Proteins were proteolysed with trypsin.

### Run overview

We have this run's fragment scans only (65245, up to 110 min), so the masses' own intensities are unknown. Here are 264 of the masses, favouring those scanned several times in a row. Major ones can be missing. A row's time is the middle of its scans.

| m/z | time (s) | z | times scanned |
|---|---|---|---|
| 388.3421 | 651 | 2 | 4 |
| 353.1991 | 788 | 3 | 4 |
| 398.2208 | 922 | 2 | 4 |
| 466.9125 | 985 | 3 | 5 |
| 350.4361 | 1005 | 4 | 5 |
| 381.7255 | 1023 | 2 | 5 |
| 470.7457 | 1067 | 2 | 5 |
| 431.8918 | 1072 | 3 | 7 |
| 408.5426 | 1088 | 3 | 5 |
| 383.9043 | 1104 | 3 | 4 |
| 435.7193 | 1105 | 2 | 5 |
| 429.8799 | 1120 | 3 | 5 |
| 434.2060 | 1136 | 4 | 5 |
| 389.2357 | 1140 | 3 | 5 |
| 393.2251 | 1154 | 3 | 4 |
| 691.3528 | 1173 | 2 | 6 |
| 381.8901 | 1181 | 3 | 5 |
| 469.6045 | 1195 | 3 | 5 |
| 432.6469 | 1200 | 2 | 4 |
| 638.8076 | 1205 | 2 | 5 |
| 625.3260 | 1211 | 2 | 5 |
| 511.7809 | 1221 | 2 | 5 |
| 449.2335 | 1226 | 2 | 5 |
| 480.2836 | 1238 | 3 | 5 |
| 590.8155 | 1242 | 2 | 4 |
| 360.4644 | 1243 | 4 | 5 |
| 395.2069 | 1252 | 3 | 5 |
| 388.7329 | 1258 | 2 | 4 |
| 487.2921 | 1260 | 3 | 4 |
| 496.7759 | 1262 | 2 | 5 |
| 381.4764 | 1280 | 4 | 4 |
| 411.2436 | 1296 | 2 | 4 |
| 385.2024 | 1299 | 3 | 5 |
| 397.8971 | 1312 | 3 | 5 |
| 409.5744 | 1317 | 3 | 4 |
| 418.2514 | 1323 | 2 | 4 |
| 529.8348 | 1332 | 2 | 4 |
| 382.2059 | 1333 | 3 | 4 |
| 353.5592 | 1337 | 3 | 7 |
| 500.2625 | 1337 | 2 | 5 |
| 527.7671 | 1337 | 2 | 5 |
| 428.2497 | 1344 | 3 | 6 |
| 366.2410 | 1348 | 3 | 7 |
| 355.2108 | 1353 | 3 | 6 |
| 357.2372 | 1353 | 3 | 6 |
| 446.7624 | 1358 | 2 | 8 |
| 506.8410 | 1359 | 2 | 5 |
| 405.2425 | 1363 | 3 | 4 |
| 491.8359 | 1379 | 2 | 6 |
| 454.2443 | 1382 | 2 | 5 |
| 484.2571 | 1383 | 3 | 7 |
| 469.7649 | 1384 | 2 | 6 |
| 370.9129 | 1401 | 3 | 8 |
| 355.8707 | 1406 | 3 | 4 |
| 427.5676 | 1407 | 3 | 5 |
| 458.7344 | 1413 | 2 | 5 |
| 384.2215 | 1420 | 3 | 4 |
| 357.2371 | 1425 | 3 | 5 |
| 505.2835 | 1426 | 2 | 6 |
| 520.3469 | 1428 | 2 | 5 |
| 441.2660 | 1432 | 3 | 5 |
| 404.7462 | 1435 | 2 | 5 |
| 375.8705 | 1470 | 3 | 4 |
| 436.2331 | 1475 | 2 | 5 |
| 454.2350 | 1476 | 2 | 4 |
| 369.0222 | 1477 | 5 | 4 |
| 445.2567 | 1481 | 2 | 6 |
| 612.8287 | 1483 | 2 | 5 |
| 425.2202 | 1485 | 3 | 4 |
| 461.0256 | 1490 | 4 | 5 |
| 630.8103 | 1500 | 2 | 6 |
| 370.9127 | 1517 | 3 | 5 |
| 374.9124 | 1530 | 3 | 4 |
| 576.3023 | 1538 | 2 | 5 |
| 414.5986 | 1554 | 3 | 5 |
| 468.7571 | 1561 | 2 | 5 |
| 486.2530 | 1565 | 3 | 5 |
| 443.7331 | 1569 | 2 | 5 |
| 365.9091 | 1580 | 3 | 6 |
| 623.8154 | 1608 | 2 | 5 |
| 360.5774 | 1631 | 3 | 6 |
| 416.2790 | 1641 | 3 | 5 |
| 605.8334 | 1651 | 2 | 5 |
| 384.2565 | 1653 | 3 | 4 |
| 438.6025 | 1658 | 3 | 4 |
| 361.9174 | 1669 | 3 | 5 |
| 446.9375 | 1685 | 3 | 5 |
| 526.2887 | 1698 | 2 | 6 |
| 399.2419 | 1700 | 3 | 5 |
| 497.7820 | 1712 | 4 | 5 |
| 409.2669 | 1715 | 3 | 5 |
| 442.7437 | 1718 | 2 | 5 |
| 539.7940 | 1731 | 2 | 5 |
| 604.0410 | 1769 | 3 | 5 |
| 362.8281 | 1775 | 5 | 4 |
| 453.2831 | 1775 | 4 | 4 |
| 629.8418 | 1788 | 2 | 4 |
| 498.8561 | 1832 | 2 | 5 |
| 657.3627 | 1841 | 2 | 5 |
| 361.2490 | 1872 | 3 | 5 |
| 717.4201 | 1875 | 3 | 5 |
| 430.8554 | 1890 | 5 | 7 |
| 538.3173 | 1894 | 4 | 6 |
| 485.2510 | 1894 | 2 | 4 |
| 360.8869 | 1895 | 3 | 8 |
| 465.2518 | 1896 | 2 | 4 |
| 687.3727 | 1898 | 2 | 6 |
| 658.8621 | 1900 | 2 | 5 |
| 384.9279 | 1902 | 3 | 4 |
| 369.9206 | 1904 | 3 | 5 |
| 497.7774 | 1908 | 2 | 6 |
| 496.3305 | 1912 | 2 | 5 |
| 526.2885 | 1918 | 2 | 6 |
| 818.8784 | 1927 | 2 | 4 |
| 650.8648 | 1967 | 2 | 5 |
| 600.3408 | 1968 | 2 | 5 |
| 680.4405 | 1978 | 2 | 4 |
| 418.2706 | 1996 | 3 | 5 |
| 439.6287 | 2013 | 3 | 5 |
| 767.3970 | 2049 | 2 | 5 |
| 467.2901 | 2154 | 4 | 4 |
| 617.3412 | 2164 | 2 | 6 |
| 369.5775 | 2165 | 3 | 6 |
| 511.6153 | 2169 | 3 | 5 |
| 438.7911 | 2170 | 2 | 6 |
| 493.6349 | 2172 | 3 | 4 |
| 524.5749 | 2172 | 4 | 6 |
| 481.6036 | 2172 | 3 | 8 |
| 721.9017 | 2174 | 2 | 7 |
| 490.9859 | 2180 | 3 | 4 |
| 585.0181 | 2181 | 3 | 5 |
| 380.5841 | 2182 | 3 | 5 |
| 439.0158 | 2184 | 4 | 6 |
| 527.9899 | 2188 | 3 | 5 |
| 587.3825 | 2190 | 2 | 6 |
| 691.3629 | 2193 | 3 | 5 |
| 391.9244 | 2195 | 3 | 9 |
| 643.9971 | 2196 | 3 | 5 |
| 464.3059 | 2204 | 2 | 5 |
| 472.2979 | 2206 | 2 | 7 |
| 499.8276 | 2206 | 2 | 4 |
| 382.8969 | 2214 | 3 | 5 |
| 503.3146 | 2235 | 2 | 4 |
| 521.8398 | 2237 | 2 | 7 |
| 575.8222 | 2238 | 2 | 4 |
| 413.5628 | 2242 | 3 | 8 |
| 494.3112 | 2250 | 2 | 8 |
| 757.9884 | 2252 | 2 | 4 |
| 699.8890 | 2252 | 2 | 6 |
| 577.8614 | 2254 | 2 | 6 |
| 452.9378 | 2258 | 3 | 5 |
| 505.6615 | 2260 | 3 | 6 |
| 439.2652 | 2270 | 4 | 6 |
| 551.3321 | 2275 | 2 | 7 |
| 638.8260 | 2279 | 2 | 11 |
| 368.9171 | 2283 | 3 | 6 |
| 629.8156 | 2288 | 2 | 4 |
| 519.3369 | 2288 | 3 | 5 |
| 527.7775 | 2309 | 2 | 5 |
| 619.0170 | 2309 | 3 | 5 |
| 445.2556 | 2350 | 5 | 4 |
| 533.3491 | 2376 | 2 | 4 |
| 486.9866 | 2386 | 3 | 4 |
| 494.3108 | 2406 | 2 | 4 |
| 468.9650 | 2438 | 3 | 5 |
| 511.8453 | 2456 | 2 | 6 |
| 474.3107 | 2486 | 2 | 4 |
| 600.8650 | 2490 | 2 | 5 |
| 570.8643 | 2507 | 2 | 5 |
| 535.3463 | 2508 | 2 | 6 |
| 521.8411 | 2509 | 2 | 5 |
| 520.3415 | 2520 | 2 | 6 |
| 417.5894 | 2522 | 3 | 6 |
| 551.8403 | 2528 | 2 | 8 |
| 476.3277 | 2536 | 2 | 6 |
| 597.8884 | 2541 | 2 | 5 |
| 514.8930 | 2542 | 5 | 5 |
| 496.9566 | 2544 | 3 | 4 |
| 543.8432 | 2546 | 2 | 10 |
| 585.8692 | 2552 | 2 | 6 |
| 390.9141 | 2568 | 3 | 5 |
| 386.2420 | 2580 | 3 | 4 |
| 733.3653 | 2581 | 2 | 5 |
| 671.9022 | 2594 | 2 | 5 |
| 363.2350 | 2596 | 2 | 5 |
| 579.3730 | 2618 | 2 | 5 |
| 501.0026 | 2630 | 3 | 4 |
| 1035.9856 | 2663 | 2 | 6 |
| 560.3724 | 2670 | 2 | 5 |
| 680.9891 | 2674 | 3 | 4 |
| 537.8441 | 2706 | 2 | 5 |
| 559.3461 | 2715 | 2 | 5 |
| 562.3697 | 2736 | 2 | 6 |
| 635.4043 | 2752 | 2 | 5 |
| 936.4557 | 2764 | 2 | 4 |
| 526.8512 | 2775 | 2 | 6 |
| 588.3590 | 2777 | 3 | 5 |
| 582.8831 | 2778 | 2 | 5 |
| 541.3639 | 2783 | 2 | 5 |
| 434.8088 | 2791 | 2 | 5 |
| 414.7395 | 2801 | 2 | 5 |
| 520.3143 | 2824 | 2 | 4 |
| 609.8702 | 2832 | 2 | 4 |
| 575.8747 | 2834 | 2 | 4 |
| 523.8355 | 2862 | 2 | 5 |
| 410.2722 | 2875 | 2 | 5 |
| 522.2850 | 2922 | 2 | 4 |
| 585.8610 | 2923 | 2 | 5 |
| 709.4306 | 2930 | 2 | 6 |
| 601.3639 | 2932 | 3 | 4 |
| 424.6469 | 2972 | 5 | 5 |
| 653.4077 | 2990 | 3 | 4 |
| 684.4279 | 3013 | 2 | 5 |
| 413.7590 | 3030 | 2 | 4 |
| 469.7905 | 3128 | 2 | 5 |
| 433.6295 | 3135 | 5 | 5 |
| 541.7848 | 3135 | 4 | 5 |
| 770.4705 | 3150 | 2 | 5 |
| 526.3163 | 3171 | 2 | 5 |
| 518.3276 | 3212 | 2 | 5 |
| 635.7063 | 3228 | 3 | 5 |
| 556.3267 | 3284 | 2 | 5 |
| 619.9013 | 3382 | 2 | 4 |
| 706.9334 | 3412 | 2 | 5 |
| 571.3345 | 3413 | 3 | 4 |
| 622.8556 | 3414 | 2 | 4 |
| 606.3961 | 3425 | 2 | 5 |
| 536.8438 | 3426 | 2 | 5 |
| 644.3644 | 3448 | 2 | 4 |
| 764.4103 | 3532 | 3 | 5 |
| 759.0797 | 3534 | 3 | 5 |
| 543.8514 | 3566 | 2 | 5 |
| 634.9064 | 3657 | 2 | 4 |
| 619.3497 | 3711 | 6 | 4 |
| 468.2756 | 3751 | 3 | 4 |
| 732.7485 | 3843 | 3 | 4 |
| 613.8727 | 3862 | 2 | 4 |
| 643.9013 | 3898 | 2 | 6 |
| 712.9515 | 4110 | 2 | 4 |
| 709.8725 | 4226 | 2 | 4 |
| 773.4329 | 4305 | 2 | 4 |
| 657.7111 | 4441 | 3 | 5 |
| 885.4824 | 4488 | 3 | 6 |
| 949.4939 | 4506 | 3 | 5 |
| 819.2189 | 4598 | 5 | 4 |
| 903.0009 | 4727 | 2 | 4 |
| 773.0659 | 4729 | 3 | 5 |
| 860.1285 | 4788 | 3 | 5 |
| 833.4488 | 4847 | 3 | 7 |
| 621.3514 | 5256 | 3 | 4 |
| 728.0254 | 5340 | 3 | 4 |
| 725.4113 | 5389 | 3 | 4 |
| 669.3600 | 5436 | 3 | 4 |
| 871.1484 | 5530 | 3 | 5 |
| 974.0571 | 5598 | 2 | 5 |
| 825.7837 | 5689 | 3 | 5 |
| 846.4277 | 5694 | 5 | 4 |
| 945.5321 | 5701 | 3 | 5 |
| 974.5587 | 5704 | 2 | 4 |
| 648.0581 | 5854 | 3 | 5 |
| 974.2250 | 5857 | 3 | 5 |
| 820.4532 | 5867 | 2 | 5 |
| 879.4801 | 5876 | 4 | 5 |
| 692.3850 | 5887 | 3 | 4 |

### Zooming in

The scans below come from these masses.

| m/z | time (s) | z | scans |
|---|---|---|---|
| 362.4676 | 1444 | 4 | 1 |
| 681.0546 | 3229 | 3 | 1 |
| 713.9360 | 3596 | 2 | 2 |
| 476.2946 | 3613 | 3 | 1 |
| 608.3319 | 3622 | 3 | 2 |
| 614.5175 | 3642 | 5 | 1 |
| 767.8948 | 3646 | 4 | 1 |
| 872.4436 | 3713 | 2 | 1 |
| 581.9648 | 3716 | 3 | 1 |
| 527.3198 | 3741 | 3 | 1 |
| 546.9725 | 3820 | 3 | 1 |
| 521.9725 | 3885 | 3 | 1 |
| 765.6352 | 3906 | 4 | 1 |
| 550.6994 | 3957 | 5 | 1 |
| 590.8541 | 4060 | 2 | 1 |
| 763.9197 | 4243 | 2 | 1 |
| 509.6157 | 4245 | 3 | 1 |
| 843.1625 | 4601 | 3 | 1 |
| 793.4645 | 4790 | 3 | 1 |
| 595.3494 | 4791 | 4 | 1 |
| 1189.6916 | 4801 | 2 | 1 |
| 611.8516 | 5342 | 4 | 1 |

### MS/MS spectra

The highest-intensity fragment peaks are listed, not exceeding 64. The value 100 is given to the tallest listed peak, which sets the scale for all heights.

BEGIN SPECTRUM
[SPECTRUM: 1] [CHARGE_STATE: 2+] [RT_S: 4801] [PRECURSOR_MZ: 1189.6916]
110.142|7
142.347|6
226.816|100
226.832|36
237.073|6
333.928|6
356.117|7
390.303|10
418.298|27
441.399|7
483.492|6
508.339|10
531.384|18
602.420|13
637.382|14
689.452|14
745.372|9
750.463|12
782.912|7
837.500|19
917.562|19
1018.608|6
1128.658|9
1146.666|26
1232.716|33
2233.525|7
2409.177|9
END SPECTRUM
Ion assignments: 508.339 is y2 +GK[+304.2071] | 637.382 is y3 +E | 750.463 is y4 +I | 837.500 is y5 +S | 1232.716 is y9 | 418.298 is b1 +[+304.2071]-L | 531.384 is b2 +I | 602.420 is b3 +A | 689.452 is b4 +S | 917.562 is b6 +LD | 1018.608 is b7 +T | 1146.666 is b8 +Q | 1128.658 is b8-H2O | 390.303 is a1
Top candidate: [+304.2071]-LIASLDTQPAQVSIEGK[+304.2071] (prob. 99%)

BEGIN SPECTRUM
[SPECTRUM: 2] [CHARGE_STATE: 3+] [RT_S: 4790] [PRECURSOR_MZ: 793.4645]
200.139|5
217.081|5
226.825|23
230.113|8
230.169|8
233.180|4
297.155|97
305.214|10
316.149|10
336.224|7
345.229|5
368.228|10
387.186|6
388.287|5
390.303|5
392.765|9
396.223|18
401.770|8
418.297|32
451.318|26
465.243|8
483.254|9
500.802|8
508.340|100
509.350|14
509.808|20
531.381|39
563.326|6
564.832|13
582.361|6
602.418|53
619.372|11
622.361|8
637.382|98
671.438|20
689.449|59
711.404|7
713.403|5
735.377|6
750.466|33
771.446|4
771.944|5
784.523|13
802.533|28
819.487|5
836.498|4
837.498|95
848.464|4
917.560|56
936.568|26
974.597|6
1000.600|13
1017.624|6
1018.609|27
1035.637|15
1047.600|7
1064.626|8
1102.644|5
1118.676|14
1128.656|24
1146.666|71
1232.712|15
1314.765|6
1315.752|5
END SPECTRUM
The same neutral mass as scan 1, at another charge and at about the same time. Shared peaks include that scan's b6, b7, b8, y2, y3, y4, y5 and y9.
Ion assignments: 451.318 is y1 +K[+304.2071] | 508.340 is y2 +G | 637.382 is y3 +E | 750.466 is y4 +I | 837.498 is y5 +S | 936.568 is y6 +V | 1064.626 is y7 +Q | 1232.712 is y9 +PA | 418.297 is b1 +[+304.2071]-L | 531.381 is b2 +I | 602.418 is b3 +A | 689.449 is b4 +S | 802.533 is b5 +L | 917.560 is b6 +D | 1018.609 is b7 +T | 1146.666 is b8 +Q | 1314.765 is b10 +PA | 619.372 is y3-H2O | 819.487 is y5-H2O | 1047.600 is y7-NH3 | 671.438 is b4-H2O | 784.523 is b5-H2O | 1000.600 is b7-H2O | 1128.656 is b8-H2O | 390.303 is a1 | 1118.676 is a8 | 217.081 is DT internal | 230.113 is TQ internal | 297.155 is QPA internal | 316.149 is SLD internal | 387.186 is ASLD internal | 396.223 is PAQV internal | 483.254 is PAQVS internal | 305.214 is tag ion
Top candidate: [+304.2071]-LIASLDTQPAQVSIEGK[+304.2071] (prob. 99%)

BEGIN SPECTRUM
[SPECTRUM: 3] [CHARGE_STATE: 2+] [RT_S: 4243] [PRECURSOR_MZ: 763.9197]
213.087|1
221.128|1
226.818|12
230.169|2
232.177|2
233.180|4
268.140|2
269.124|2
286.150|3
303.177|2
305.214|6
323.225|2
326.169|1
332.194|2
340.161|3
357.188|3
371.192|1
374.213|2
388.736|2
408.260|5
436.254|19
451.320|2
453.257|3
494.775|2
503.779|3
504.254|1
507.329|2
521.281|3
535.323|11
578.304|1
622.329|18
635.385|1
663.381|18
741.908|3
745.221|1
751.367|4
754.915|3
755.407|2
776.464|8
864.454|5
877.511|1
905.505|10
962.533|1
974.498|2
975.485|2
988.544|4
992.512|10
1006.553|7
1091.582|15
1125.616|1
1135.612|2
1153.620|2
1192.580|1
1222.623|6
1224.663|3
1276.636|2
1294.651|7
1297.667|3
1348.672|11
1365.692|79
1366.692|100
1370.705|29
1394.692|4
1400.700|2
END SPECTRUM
Ion assignments: 303.177 is y2 +QR | 374.213 is y3 +A | 521.281 is y4 +F | 622.329 is y5 +T | 751.367 is y6 +E | 864.454 is y7 +L | 992.512 is y8 +Q | 1091.582 is y9 +V | 436.254 is b1 +[+304.2071]-M | 535.323 is b2 +V | 663.381 is b3 +Q | 776.464 is b4 +L | 905.505 is b5 +E | 1006.553 is b6 +T | 1153.620 is b7 +F | 1224.663 is b8 +A | 286.150 is y2-NH3 | 357.188 is y3-NH3 | 504.254 is y4-NH3 | 974.498 is y8-H2O | 975.485 is y8-NH3 | 988.544 is b6-H2O | 1135.612 is b7-H2O | 408.260 is a1 | 507.329 is a2 | 635.385 is a3 | 877.511 is a5 | 754.915 is precursor-H2O++ | 755.407 is precursor-NH3++ | 371.192 is QLE internal | 305.214 is tag ion
Top candidate: [+304.2071]-MVQLETFAQR (prob. 99%)

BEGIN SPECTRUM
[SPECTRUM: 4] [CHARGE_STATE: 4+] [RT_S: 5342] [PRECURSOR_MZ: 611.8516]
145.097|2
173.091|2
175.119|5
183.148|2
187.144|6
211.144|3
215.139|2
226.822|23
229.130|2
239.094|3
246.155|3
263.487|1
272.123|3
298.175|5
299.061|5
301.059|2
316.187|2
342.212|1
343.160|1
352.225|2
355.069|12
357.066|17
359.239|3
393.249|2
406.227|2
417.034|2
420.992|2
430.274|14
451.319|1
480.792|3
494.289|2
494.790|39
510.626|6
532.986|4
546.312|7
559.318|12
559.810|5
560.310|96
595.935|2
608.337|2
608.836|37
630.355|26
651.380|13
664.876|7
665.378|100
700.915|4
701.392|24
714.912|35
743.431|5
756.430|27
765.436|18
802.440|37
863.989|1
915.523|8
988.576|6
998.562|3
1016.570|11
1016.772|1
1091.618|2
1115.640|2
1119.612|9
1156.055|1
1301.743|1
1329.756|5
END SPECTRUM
Ion assignments: 175.119 is y1 +R | 246.155 is y2 +A | 359.239 is y3 +L | 430.274 is y4 +A | 559.318 is y5 +E | 630.355 is y6 +A | 701.392 is y7 +A | 802.440 is y8 +T | 915.523 is y9 +L | 1016.570 is y10 +T | 1115.640 is y11 +V | 352.225 is b3++ +[+304.2071]-RLE | 988.576 is b6 +GVE | 494.790 is b6++ | 1119.612 is b7 +M | 560.310 is b7++ | 608.836 is b8++ +P | 1329.756 is b9 +L | 665.378 is b9++ | 714.912 is b10++ +V | 765.436 is b11++ +T | 229.130 is y2-NH3 | 342.212 is y3-NH3 | 998.562 is y10-H2O | 743.431 is b4-NH3 | 756.430 is b11-H2O++ | 863.989 is b13-NH3++ | 1091.618 is a7 | 145.097 is TA-CO internal | 173.091 is TA internal | 183.148 is PL-CO internal | 187.144 is TL-CO internal | 211.144 is PL internal | 215.139 is TL internal | 272.123 is AAE internal | 298.175 is TLT-H2O internal | 316.187 is TLT internal | 343.160 is AAEA internal
Top candidate: [+304.2071]-RLEGVEMPLVTLTAAEALAR (prob. 99%)

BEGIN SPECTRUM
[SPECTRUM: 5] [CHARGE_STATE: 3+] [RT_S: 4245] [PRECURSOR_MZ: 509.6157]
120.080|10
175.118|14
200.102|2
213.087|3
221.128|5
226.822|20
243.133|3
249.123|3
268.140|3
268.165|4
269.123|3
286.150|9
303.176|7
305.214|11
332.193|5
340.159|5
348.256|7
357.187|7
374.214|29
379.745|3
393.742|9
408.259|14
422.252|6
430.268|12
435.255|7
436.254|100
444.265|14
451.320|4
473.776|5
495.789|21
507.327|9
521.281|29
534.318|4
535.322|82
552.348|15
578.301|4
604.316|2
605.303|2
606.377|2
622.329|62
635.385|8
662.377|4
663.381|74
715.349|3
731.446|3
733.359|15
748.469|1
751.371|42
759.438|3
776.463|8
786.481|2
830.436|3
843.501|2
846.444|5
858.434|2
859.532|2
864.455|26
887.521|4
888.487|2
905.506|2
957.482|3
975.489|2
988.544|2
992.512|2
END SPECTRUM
The same neutral mass as scan 3, at another charge and at about the same time. Recurring here: that scan's b5, y2, y3, y4, y5, y6, y7 and y8.
Ion assignments: 175.118 is y1 +R | 303.176 is y2 +Q | 374.214 is y3 +A | 521.281 is y4 +F | 622.329 is y5 +T | 751.371 is y6 +E | 864.455 is y7 +L | 992.512 is y8 +Q | 436.254 is b1 +[+304.2071]-M | 535.322 is b2 +V | 663.381 is b3 +Q | 776.463 is b4 +L | 905.506 is b5 +E | 286.150 is y2-NH3 | 357.187 is y3-NH3 | 604.316 is y5-H2O | 605.303 is y5-NH3 | 733.359 is y6-H2O | 846.444 is y7-H2O | 975.489 is y8-NH3 | 759.438 is b4-NH3 | 888.487 is b5-NH3 | 988.544 is b6-H2O | 408.259 is a1 | 507.327 is a2 | 635.385 is a3 | 748.469 is a4 | 200.102 is AQ internal | 221.128 is TF-CO internal | 243.133 is LE internal | 249.123 is TF internal | 120.080 is imm F | 305.214 is tag ion
Top candidate: [+304.2071]-MVQLETFAQR (prob. 99%)

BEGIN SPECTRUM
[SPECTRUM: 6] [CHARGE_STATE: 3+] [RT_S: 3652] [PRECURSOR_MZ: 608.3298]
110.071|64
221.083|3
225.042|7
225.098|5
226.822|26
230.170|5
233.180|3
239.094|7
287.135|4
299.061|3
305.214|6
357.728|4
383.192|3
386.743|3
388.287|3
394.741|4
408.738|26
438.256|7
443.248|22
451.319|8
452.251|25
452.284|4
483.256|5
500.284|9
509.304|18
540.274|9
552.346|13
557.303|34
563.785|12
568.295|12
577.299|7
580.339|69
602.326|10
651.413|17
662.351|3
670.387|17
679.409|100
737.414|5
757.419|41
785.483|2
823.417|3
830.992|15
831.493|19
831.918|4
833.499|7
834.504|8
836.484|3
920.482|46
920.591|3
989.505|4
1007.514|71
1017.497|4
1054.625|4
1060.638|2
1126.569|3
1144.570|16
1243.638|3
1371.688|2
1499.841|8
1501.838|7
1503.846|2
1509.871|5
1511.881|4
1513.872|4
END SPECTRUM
Ion assignments: 500.284 is y4 | 557.303 is y5 +G | 670.387 is y6 +I | 757.419 is y7 +S | 920.482 is y8 +Y | 1007.514 is y9 +S | 1144.570 is y10 +H | 1243.638 is y11 +V | 1371.688 is y13 +GA | 452.284 is b1 +[+304.2071]-F | 509.304 is b2 +G | 580.339 is b3 +A | 679.409 is b4 +V | 408.738 is b5++ +H | 452.251 is b6++ +S | 577.299 is b8++ +YS | 662.351 is b10++ +IG | 287.135 is y2-NH3 | 483.256 is y4-NH3 | 540.274 is y5-NH3 | 989.505 is y9-H2O | 1126.569 is y10-H2O | 563.785 is y10-H2O++ | 443.248 is b6-H2O++ | 568.295 is b8-H2O++ | 552.346 is a3 | 651.413 is a4 | 602.326 is precursor-H2O+++ | 225.098 is HS internal | 383.192 is GPVE internal | 110.071 is imm H | 305.214 is tag ion
Top candidate: [+304.2071]-FGAVHSYSIGPVER (prob. 99%)

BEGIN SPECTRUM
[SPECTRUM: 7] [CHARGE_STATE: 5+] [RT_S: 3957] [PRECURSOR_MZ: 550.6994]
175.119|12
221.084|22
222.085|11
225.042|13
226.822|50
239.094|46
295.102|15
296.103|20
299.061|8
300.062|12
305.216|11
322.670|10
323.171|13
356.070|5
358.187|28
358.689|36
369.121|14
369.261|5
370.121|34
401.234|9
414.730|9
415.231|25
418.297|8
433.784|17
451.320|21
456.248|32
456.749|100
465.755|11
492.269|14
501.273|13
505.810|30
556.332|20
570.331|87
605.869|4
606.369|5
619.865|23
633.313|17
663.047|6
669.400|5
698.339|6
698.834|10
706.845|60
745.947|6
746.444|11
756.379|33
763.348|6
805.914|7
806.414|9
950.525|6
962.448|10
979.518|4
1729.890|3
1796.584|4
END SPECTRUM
Ion assignments: 175.119 is y1 +R | 962.448 is y7 | 633.313 is y9++ +FR | 706.845 is y10++ +F | 756.379 is y11++ +V | 805.914 is y12++ +V | 369.261 is b1++ +[+304.2071]-K[+304.2071] | 433.784 is b2++ +E | 505.810 is b4++ +SG | 570.331 is b5++ +E | 619.865 is b6++ +V | 669.400 is b7++ +V | 698.339 is y10-NH3++ | 305.216 is tag ion | 806.414 is y12++ isotope
Top candidate: [+304.2071]-K[+304.2071]ESGEVVFFRPEFNYHR (prob. 99%)

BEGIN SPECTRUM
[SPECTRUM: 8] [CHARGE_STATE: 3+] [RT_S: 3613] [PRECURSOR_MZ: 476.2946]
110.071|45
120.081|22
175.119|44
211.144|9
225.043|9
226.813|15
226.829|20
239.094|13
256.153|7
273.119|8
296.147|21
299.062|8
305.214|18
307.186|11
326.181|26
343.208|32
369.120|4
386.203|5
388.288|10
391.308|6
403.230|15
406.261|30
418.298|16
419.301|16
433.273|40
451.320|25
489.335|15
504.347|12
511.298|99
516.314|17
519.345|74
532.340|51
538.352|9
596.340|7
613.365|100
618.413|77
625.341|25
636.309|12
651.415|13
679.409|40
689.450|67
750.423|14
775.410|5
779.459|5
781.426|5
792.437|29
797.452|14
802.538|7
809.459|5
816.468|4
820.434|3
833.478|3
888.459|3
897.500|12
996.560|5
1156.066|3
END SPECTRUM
Ion assignments: 175.119 is y1 +R | 343.208 is y3 +PA | 511.298 is y5 +PA | 256.153 is y5++ | 625.341 is y6 +N | 809.459 is y8 +AL | 406.261 is b1 +[+304.2071]-T | 519.345 is b2 +I | 618.413 is b3 +V | 689.450 is b4 +A | 802.538 is b5 +L | 326.181 is y3-NH3 | 792.437 is y8-NH3 | 305.214 is tag ion
Top candidate: [+304.2071]-TIVALNPAPAR (prob. 99%)
Likely co-fragmented peptide: [+304.2071]-QVFHPLLDR [z=3] - 403.230 is y3 | 516.314 is y4 | 532.340 is b2 | 613.365 is y5 | 679.409 is b3 | 750.423 is y6 | 816.468 is b4 | 996.560 is y8

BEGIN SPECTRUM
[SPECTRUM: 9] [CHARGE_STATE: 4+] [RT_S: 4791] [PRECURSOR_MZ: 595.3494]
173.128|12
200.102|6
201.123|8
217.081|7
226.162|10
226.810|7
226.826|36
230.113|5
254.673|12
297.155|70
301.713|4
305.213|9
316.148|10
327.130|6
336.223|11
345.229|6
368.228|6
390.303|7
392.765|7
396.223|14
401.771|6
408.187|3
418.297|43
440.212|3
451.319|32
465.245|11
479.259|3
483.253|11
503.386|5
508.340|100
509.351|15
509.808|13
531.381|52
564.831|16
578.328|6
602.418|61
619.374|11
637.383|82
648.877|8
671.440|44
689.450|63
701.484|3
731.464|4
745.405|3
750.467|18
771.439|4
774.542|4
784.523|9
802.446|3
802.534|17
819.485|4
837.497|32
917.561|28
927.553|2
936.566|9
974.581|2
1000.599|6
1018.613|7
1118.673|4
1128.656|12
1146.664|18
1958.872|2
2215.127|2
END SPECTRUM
The same neutral mass as scan 1, at another charge and at about the same time. Recurring here: scan 1's b4, b6, b7, b8, y2, y3, y4 and y5.
Ion assignments: 451.319 is y1 +K[+304.2071] | 226.162 is y1++ | 508.340 is y2 +G | 254.673 is y2++ | 637.383 is y3 +E | 750.467 is y4 +I | 837.497 is y5 +S | 936.566 is y6 +V | 418.297 is b1 +[+304.2071]-L | 531.381 is b2 +I | 602.418 is b3 +A | 689.450 is b4 +S | 802.534 is b5 +L | 917.561 is b6 +D | 1018.613 is b7 +T | 1146.664 is b8 +Q | 619.374 is y3-H2O | 819.485 is y5-H2O | 671.440 is b4-H2O | 784.523 is b5-H2O | 1000.599 is b7-H2O | 1128.656 is b8-H2O | 390.303 is a1 | 503.386 is a2 | 774.542 is a5 | 1118.673 is a8 | 173.128 is SL-CO internal | 200.102 is AQ internal | 201.123 is SL internal | 217.081 is DT internal | 230.113 is TQ internal | 297.155 is QPA internal | 316.148 is SLD internal | 396.223 is PAQV internal | 483.253 is PAQVS internal | 305.213 is tag ion
Top candidate: [+304.2071]-LIASLDTQPAQVSIEGK[+304.2071] (prob. 99%)

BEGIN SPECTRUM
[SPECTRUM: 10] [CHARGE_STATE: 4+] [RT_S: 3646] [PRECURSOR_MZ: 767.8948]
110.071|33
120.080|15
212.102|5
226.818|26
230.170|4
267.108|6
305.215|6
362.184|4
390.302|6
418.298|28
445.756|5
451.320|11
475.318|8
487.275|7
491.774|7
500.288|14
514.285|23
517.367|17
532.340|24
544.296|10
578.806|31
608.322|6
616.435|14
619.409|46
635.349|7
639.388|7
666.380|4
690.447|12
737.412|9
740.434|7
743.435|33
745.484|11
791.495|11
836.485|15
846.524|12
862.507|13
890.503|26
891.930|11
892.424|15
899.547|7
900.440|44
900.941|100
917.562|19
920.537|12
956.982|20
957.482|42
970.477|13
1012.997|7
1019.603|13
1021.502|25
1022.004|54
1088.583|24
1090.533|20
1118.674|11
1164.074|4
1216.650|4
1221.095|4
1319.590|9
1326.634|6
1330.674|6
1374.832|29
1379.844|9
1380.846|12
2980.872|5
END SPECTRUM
Ion assignments: 1319.590 is y10 | 900.440 is y14++ | 956.982 is y15++ +I | 1021.502 is y16++ +E | 418.298 is b1 +[+304.2071]-L | 475.318 is b2 +G | 532.340 is b3 +G | 743.435 is b5 +PN | 890.503 is b6 +F | 514.285 is b7++ +H | 578.806 is b8++ +E | 635.349 is b9++ +I | 891.930 is y14-NH3++ | 1012.997 is y16-NH3++ | 390.302 is a1 | 862.507 is a6 | 212.102 is GGP internal | 110.071 is imm H | 120.080 is imm F | 305.215 is tag ion | 892.424 is y14-NH3++ isotope | 957.482 is y15++ isotope | 1022.004 is y16++ isotope
Top candidate: [+304.2071]-LGGPNFHEIPINRPTC[+57.0215]PYHNFQR (prob. 90%)
Likely co-fragmented peptide: [+304.2071]-LVVETAPAK[+304.2071] [z=2] - 451.320 is y1 | 517.367 is b2 | 616.435 is b3 | 619.409 is y3 | 690.447 is y4 | 791.495 is y5 | 846.524 is b5 | 917.562 is b6 | 920.537 is y6 | 1019.603 is y7 | 1118.674 is y8

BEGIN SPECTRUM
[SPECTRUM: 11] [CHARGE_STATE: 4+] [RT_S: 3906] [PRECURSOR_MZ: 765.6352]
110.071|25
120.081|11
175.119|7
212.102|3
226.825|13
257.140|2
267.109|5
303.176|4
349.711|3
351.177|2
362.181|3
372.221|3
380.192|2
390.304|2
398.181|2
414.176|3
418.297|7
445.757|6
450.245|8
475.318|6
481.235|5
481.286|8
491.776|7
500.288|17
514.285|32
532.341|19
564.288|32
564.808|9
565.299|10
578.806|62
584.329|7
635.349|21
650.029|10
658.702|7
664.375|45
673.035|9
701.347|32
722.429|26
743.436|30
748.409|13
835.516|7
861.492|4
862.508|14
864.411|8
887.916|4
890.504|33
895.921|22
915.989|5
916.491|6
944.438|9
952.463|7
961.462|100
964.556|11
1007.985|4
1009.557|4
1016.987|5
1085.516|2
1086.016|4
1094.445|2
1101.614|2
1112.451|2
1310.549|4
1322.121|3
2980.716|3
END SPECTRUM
Relative to scan 10, this peptide measures about 9.04 Da lighter. Recurring here: that scan's b1, b2, b3, b5, b6, b7++, b8++ and b9++. Shifted by that mass, divided by the ion's charge: scan 10's y10 to 1310.549, y14++ to 895.921, y15++ to 952.463, y16++ to 1016.987.
Ion assignments: 175.119 is y1 +R | 303.176 is y2 +Q | 450.245 is y3 +F | 564.288 is y4 +N | 701.347 is y5 +H | 351.177 is y5++ | 864.411 is y6 +Y | 961.462 is y7 +P | 481.235 is y7++ | 1112.451 is y8 +C[+47.9847] | 1310.549 is y10 +PT | 895.921 is y14++ | 952.463 is y15++ +I | 1016.987 is y16++ +E | 1085.516 is y17++ +H | 418.297 is b1 +[+304.2071]-L | 475.318 is b2 +G | 532.341 is b3 +G | 743.436 is b5 +PN | 890.504 is b6 +F | 514.285 is b7++ +H | 578.806 is b8++ +E | 635.349 is b9++ +I | 650.029 is b15+++ | 944.438 is y7-NH3 | 1007.985 is y16-H2O++ | 1009.557 is b7-H2O | 390.304 is a1 | 862.508 is a6 | 212.102 is PN internal | 267.109 is HE internal | 362.181 is HEI-H2O internal | 380.192 is HEI internal | 398.181 is PYH internal | 414.176 is FHE internal | 481.286 is PINR internal | 110.071 is imm H | 120.081 is imm F | 1086.016 is y17++ isotope
Top candidate: [+304.2071]-LGGPNFHEIPINRPTC[+47.9847]PYHNFQR (prob. 90%)

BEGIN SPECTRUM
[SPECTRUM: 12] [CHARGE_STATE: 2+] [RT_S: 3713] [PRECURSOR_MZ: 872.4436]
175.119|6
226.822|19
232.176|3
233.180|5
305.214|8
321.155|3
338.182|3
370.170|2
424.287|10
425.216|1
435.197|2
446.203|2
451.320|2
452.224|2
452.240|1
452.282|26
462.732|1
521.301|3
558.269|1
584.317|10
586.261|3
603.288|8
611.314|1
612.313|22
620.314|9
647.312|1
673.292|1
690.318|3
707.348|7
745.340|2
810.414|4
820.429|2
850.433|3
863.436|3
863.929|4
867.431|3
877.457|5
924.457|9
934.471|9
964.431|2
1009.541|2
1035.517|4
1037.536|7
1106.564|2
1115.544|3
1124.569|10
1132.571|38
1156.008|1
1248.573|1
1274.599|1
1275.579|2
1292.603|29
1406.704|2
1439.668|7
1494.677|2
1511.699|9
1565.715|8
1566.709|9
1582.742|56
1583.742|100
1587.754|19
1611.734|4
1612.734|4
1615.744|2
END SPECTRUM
Ion assignments: 175.119 is y1 +R | 338.182 is y2 +Y | 452.224 is y3 +N | 620.314 is y5 +PA | 707.348 is y6 +S | 820.429 is y7 +I | 877.457 is y8 +G | 934.471 is y9 +G | 1035.517 is y10 +T | 1132.571 is y11 +P | 1292.603 is y12 +C[+57.0215] | 452.282 is b1 +[+304.2071]-F | 612.313 is b2 +C[+57.0215] | 810.414 is b4 +PT | 867.431 is b5 +G | 924.457 is b6 +G | 1037.536 is b7 +I | 1124.569 is b8 +S | 1406.704 is b11 +PAN | 321.155 is y2-NH3 | 435.197 is y3-NH3 | 603.288 is y5-NH3 | 690.318 is y6-NH3 | 1115.544 is y11-NH3 | 1274.599 is y12-H2O | 1275.579 is y12-NH3 | 1106.564 is b8-H2O | 424.287 is a1 | 584.317 is a2 | 1009.541 is a7 | 863.436 is precursor-H2O++ | 863.929 is precursor-NH3++ | 370.170 is SPAN internal | 446.203 is PANY internal | 305.214 is tag ion
Top candidate: [+304.2071]-FC[+57.0215]PTGGISPANYR (prob. 99%)

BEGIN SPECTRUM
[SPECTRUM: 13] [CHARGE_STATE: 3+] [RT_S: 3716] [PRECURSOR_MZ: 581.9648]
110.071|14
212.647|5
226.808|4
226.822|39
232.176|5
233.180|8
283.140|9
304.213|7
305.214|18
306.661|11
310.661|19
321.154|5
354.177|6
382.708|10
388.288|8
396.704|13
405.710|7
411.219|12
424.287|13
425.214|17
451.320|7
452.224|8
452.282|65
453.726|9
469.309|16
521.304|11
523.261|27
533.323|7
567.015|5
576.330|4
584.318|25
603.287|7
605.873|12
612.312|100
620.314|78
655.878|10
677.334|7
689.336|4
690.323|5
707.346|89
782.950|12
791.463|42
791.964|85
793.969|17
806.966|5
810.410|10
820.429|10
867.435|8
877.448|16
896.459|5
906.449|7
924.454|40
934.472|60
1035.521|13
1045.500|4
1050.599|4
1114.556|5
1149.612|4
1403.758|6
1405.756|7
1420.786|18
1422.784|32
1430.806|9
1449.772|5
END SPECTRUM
Same neutral mass as scan 12, at another charge and at about the same time. The peaks in common include scan 12's b6, y3, y5, y6, y7, y8, y9 and y10.
Ion assignments: 452.224 is y3 +NYR | 523.261 is y4 +A | 620.314 is y5 +P | 310.661 is y5++ | 707.346 is y6 +S | 354.177 is y6++ | 820.429 is y7 +I | 877.448 is y8 +G | 934.472 is y9 +G | 1035.521 is y10 +T | 452.282 is b1 +[+304.2071]-F | 612.312 is b2 +C[+57.0215] | 810.410 is b4 +PT | 867.435 is b5 +G | 924.454 is b6 +G | 321.154 is y2-NH3 | 603.287 is y5-NH3 | 689.336 is y6-H2O | 690.323 is y6-NH3 | 1114.556 is y11-H2O | 906.449 is b6-H2O | 424.287 is a1 | 584.318 is a2 | 896.459 is a6 | 283.140 is PAN internal | 305.214 is tag ion
Top candidate: [+304.2071]-FC[+57.0215]PTGGISPANYR (prob. 99%)

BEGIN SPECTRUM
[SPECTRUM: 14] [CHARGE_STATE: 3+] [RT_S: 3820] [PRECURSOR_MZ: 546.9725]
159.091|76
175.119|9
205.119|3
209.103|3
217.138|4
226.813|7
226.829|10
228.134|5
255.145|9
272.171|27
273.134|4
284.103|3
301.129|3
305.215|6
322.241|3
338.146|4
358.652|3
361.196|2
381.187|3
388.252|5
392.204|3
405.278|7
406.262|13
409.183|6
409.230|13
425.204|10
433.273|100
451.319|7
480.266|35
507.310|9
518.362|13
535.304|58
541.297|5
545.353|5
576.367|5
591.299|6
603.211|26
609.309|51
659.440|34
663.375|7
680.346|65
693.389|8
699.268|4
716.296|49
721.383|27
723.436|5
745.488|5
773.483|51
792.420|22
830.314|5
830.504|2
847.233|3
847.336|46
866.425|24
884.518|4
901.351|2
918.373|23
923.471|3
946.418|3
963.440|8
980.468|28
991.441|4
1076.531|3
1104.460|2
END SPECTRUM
Ion assignments: 175.119 is y1 +R | 272.171 is y2 +P | 409.230 is y3 +H | 205.119 is y3++ | 480.266 is y4 +A | 609.309 is y5 +E | 680.346 is y6 +A | 866.425 is y7 +W | 980.468 is y8 +N | 433.273 is b1 +[+304.2071]-Q | 659.440 is b3 +IL | 773.483 is b4 +N | 255.145 is y2-NH3 | 392.204 is y3-NH3 | 591.299 is y5-H2O | 425.204 is y7-NH3++ | 963.440 is y8-NH3 | 1076.531 is y9-NH3 | 405.278 is a1 | 518.362 is a2 | 745.488 is a4 | 541.297 is precursor-NH3+++ | 209.103 is AH internal | 228.134 is LN internal | 273.134 is NW-CO internal | 301.129 is NW internal | 338.146 is EAH internal | 409.183 is AEAH internal | 159.091 is imm W | 305.215 is tag ion
Top candidate: [+304.2071]-QILNWAEAHPR (prob. 99%)

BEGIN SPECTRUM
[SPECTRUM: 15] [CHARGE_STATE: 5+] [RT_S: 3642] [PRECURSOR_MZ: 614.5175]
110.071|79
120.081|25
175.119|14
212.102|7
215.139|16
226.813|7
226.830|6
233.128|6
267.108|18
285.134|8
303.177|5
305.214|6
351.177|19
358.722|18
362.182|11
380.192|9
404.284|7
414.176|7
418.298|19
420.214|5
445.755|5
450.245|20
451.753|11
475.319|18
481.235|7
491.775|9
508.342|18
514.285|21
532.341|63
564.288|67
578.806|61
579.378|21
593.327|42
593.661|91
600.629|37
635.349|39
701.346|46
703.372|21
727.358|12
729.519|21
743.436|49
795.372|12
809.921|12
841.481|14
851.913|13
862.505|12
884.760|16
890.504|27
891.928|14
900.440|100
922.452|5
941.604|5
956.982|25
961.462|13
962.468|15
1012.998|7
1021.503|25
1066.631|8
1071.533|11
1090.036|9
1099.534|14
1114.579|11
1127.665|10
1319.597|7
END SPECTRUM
Same neutral mass as scan 10, in a different charge state and at about the same time. Recurring here: that scan's b6, b7++, b8++, b9++, y10, y14++, y15++ and y16++.
Ion assignments: 175.119 is y1 +R | 303.177 is y2 +Q | 450.245 is y3 +F | 564.288 is y4 +N | 701.346 is y5 +H | 351.177 is y5++ | 961.462 is y7 +PY | 481.235 is y7++ | 1319.597 is y10 +PTC[+57.0215] | 795.372 is y12++ +NR | 851.913 is y13++ +I | 900.440 is y14++ +P | 600.629 is y14+++ | 956.982 is y15++ +I | 1021.503 is y16++ +E | 1090.036 is y17++ +H | 418.298 is b1 +[+304.2071]-L | 475.319 is b2 +G | 532.341 is b3 +G | 743.436 is b5 +PN | 890.504 is b6 +F | 514.285 is b7++ +H | 578.806 is b8++ +E | 635.349 is b9++ +I | 703.372 is b16+++ | 891.928 is y14-NH3++ | 1012.998 is y16-NH3++ | 862.505 is a6 | 212.102 is PN internal | 267.108 is HE internal | 285.134 is FH internal | 362.182 is HEI-H2O internal | 380.192 is HEI internal | 414.176 is FHE internal | 110.071 is imm H | 120.081 is imm F | 305.214 is tag ion | 962.468 is y7 isotope
Top candidate: [+304.2071]-LGGPNFHEIPINRPTC[+57.0215]PYHNFQR (prob. 99%)

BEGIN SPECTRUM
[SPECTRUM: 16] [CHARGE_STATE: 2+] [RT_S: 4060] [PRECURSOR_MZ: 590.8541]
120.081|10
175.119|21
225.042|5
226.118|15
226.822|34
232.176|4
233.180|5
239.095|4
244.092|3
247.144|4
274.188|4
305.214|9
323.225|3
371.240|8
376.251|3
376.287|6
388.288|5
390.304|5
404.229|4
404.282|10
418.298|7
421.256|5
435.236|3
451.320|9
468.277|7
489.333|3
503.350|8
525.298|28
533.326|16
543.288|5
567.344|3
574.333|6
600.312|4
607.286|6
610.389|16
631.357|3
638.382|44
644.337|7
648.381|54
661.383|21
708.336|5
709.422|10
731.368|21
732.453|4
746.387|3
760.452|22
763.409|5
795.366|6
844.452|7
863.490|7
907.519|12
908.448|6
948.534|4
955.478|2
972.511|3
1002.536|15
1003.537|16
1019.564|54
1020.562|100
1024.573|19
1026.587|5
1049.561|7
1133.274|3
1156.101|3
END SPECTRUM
Ion assignments: 175.119 is y1 +R | 274.188 is y2 +V | 421.256 is y3 +F | 648.381 is y5 +QV | 763.409 is y6 +D | 418.298 is b1 +[+304.2071]-L | 533.326 is b2 +D | 661.383 is b3 +Q | 760.452 is b4 +V | 907.519 is b5 +F | 404.229 is y3-NH3 | 631.357 is y5-NH3 | 746.387 is y6-NH3 | 390.304 is a1 | 732.453 is a4 | 120.081 is imm F | 305.214 is tag ion
Top candidate: [+304.2071]-LDQVFVR (prob. 99%)

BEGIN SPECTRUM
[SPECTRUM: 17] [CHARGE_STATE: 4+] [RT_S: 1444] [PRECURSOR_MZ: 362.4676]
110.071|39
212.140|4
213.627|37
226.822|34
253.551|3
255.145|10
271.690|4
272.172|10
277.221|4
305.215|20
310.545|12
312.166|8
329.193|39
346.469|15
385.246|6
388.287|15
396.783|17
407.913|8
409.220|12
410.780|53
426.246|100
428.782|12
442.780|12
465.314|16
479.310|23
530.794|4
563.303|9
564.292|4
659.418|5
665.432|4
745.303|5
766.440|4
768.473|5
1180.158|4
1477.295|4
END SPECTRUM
Ion assignments: 272.172 is y2 +PR | 329.193 is y3 +G | 426.246 is y4 +P | 213.627 is y4++ | 563.303 is y5 +H | 442.780 is b2++ +[+304.2071]-M[+15.9949]K[+304.2071] | 255.145 is y2-NH3 | 312.166 is y3-NH3 | 409.220 is y4-NH3 | 346.469 is precursor-CH4SO++++ | 110.071 is imm H | 305.215 is tag ion
Top candidate: [+304.2071]-M[+15.9949]K[+304.2071]HPGPR (prob. 99%)

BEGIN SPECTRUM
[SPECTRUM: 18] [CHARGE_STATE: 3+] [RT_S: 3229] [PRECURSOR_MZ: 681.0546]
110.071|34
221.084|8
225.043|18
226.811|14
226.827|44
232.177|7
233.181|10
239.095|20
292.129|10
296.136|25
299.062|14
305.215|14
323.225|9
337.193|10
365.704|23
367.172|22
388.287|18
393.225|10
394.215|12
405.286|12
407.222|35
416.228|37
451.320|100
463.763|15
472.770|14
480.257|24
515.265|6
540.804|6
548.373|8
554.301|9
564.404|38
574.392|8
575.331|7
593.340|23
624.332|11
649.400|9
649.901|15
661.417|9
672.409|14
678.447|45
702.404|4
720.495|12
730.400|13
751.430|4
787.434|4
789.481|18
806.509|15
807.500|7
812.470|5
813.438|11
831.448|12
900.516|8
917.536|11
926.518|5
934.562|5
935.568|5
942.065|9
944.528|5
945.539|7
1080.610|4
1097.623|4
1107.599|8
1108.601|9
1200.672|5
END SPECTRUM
Ion assignments: 451.320 is y1 +K[+304.2071] | 564.404 is y2 +L | 678.447 is y3 +N | 806.509 is y4 +Q | 934.562 is y5 +Q | 1097.623 is y6 +Y | 296.136 is b3 +TGH | 367.172 is b4 +A | 480.257 is b5 +L | 593.340 is b6 +L | 730.400 is b7 +H | 365.704 is b7++ | 831.448 is b8 +T | 416.228 is b8++ | 944.528 is b9 +L | 472.770 is b9++ | 1107.599 is b10 +Y | 554.301 is b10++ | 661.417 is y3-NH3 | 789.481 is y4-NH3 | 917.536 is y5-NH3 | 1080.610 is y6-NH3 | 540.804 is y6-NH3++ | 575.331 is b6-H2O | 813.438 is b8-H2O | 407.222 is b8-H2O++ | 926.518 is b9-H2O | 463.763 is b9-H2O++ | 702.404 is a7 | 292.129 is YQ internal | 515.265 is HTLY internal | 110.071 is imm H | 305.215 is tag ion | 935.568 is y5 isotope | 1108.601 is b10 isotope
Top candidate: TGHALLHTLYQQNLK[+304.2071] (prob. 99%)

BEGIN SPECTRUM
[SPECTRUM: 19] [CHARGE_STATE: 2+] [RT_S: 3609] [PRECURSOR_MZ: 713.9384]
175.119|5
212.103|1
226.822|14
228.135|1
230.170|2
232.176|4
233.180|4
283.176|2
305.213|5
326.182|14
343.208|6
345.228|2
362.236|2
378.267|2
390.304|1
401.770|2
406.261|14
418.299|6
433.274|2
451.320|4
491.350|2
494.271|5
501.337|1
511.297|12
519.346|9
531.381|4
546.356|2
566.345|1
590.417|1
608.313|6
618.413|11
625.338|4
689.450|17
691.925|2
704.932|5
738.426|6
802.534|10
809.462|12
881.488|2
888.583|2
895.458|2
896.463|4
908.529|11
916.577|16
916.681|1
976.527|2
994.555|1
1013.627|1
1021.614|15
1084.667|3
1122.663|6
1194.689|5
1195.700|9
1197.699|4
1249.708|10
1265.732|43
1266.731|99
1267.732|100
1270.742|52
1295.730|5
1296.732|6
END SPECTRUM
Same neutral mass as scan 8, in a different charge state and at about the same time. Recurring here: scan 8's b3, b4, b5, y1, y3, y5, y6 and y8.
Ion assignments: 175.119 is y1 +R | 343.208 is y3 +PA | 511.297 is y5 +PA | 625.338 is y6 +N | 738.426 is y7 +L | 809.462 is y8 +A | 908.529 is y9 +V | 1021.614 is y10 +I | 406.261 is b1 +[+304.2071]-T | 519.346 is b2 +I | 618.413 is b3 +V | 689.450 is b4 +A | 802.534 is b5 +L | 916.577 is b6 +N | 1013.627 is b7 +P | 1084.667 is b8 +A | 326.182 is y3-NH3 | 494.271 is y5-NH3 | 608.313 is y6-NH3 | 501.337 is b2-H2O | 378.267 is a1 | 491.350 is a2 | 590.417 is a3 | 888.583 is a6 | 704.932 is precursor-H2O++ | 305.213 is tag ion
Top candidate: [+304.2071]-TIVALNPAPAR (prob. 99%)

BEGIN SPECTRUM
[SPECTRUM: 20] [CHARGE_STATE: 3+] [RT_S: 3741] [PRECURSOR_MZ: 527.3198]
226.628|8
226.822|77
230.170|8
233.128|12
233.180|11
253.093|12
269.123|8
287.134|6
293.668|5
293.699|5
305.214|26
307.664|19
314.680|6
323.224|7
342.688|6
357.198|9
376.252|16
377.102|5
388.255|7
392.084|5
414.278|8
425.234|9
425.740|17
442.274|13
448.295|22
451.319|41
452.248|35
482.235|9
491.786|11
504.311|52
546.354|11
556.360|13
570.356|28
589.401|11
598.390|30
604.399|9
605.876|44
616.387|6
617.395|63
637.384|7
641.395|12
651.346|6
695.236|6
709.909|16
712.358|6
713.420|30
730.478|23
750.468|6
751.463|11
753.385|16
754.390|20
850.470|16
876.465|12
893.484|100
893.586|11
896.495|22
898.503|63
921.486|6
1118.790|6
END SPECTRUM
Ion assignments: 451.319 is y1 +K[+304.2071] | 598.390 is y2 +F | 713.420 is y3 +D | 850.470 is y4 +H | 425.740 is y4++ | 376.252 is b1 +[+304.2071]-A | 504.311 is b2 +Q | 617.395 is b3 +I | 730.478 is b4 +I | 491.786 is b6++ +HD | 589.401 is a3 | 305.214 is tag ion
Top candidate: [+304.2071]-AQIIHDFK[+304.2071] (prob. 99%)

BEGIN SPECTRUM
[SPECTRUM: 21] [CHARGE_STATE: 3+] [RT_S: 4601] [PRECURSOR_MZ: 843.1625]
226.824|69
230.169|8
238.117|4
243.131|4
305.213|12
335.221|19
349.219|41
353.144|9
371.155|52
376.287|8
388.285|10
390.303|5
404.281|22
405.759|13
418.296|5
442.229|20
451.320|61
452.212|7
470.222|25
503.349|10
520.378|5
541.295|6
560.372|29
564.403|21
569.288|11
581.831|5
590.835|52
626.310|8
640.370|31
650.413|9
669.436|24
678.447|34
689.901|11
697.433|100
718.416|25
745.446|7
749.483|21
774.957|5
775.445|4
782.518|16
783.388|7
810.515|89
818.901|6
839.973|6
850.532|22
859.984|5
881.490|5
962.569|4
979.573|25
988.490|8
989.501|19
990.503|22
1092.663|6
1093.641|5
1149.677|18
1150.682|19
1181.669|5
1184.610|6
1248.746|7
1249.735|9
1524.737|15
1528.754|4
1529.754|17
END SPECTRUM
Ion assignments: 451.320 is y1 +K[+304.2071] | 564.403 is y2 +L | 678.447 is y3 +N | 749.483 is y4 +A | 850.532 is y5 +T | 979.573 is y6 +E | 1092.663 is y7 +I | 1149.677 is y8 +G | 1248.746 is y9 +V | 404.281 is b1 +[+304.2071]-V | 503.349 is b2 +V | 560.372 is b3 +G | 697.433 is b4 +H | 349.219 is b4++ | 810.515 is b5 +I | 405.759 is b5++ | 590.835 is b9++ | 640.370 is b10++ +V | 689.901 is b11++ +V | 718.416 is b12++ +G | 774.957 is b13++ +I | 581.831 is b9-H2O++ | 376.287 is a1 | 669.436 is a4 | 782.518 is a5 | 371.155 is PGTD internal | 470.222 is PGTDV internal | 305.213 is tag ion | 1150.682 is y8 isotope
Top candidate: [+304.2071]-VVGHIPGTDVVGIETANLK[+304.2071] (prob. 99%)

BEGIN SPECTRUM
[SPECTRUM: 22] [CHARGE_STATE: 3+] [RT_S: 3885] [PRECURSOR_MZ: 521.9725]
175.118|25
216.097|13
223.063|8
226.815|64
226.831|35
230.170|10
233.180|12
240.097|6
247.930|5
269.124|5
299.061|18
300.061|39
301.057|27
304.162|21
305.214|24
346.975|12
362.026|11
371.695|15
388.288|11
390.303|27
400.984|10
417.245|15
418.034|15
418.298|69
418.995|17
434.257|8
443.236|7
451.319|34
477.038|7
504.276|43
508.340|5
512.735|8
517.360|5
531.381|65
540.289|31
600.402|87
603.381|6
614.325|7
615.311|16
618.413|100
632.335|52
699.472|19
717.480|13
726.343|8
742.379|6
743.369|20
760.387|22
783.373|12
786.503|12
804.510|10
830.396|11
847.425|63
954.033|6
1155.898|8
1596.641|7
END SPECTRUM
Ion assignments: 175.118 is y1 +R | 304.162 is y2 +E | 417.245 is y3 +L | 504.276 is y4 +S | 632.335 is y5 +Q | 760.387 is y6 +Q | 847.425 is y7 +S | 418.298 is b1 +[+304.2071]-I | 531.381 is b2 +L | 618.413 is b3 +S | 717.480 is b4 +V | 804.510 is b5 +S | 614.325 is y5-H2O | 615.311 is y5-NH3 | 742.379 is y6-H2O | 743.369 is y6-NH3 | 371.695 is y6-H2O++ | 830.396 is y7-NH3 | 600.402 is b3-H2O | 699.472 is b4-H2O | 786.503 is b5-H2O | 390.303 is a1 | 216.097 is SQ internal | 305.214 is tag ion
Top candidate: [+304.2071]-ILSVSQQSLER (prob. 99%)

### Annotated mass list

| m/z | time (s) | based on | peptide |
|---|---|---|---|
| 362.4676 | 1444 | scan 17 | [+304.2071]-M[+15.9949]K[+304.2071]HPGPR |
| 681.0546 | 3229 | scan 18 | TGHALLHTLYQQNLK[+304.2071] |
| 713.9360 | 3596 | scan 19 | [+304.2071]-TIVALNPAPAR |
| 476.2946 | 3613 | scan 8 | [+304.2071]-TIVALNPAPAR |
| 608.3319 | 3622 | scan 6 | [+304.2071]-FGAVHSYSIGPVER |
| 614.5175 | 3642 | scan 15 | [+304.2071]-LGGPNFHEIPINRPTC[+57.0215]PYHNFQR |
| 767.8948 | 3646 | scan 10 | [+304.2071]-LGGPNFHEIPINRPTC[+57.0215]PYHNFQR |
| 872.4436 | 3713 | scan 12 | [+304.2071]-FC[+57.0215]PTGGISPANYR |
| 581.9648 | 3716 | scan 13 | [+304.2071]-FC[+57.0215]PTGGISPANYR |
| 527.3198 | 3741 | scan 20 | [+304.2071]-AQIIHDFK[+304.2071] |
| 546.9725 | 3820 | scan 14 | [+304.2071]-QILNWAEAHPR |
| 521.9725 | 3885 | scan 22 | [+304.2071]-ILSVSQQSLER |
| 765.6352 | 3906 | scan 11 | [+304.2071]-LGGPNFHEIPINRPTC[+47.9847]PYHNFQR |
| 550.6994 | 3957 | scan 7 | [+304.2071]-K[+304.2071]ESGEVVFFRPEFNYHR |
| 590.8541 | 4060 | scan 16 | [+304.2071]-LDQVFVR |
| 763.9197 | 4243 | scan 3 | [+304.2071]-MVQLETFAQR |
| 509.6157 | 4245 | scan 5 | [+304.2071]-MVQLETFAQR |
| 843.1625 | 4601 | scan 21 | [+304.2071]-VVGHIPGTDVVGIETANLK[+304.2071] |
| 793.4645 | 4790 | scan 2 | [+304.2071]-LIASLDTQPAQVSIEGK[+304.2071] |
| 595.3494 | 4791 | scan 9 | [+304.2071]-LIASLDTQPAQVSIEGK[+304.2071] |
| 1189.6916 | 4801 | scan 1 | [+304.2071]-LIASLDTQPAQVSIEGK[+304.2071] |
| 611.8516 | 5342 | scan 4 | [+304.2071]-RLEGVEMPLVTLTAAEALAR |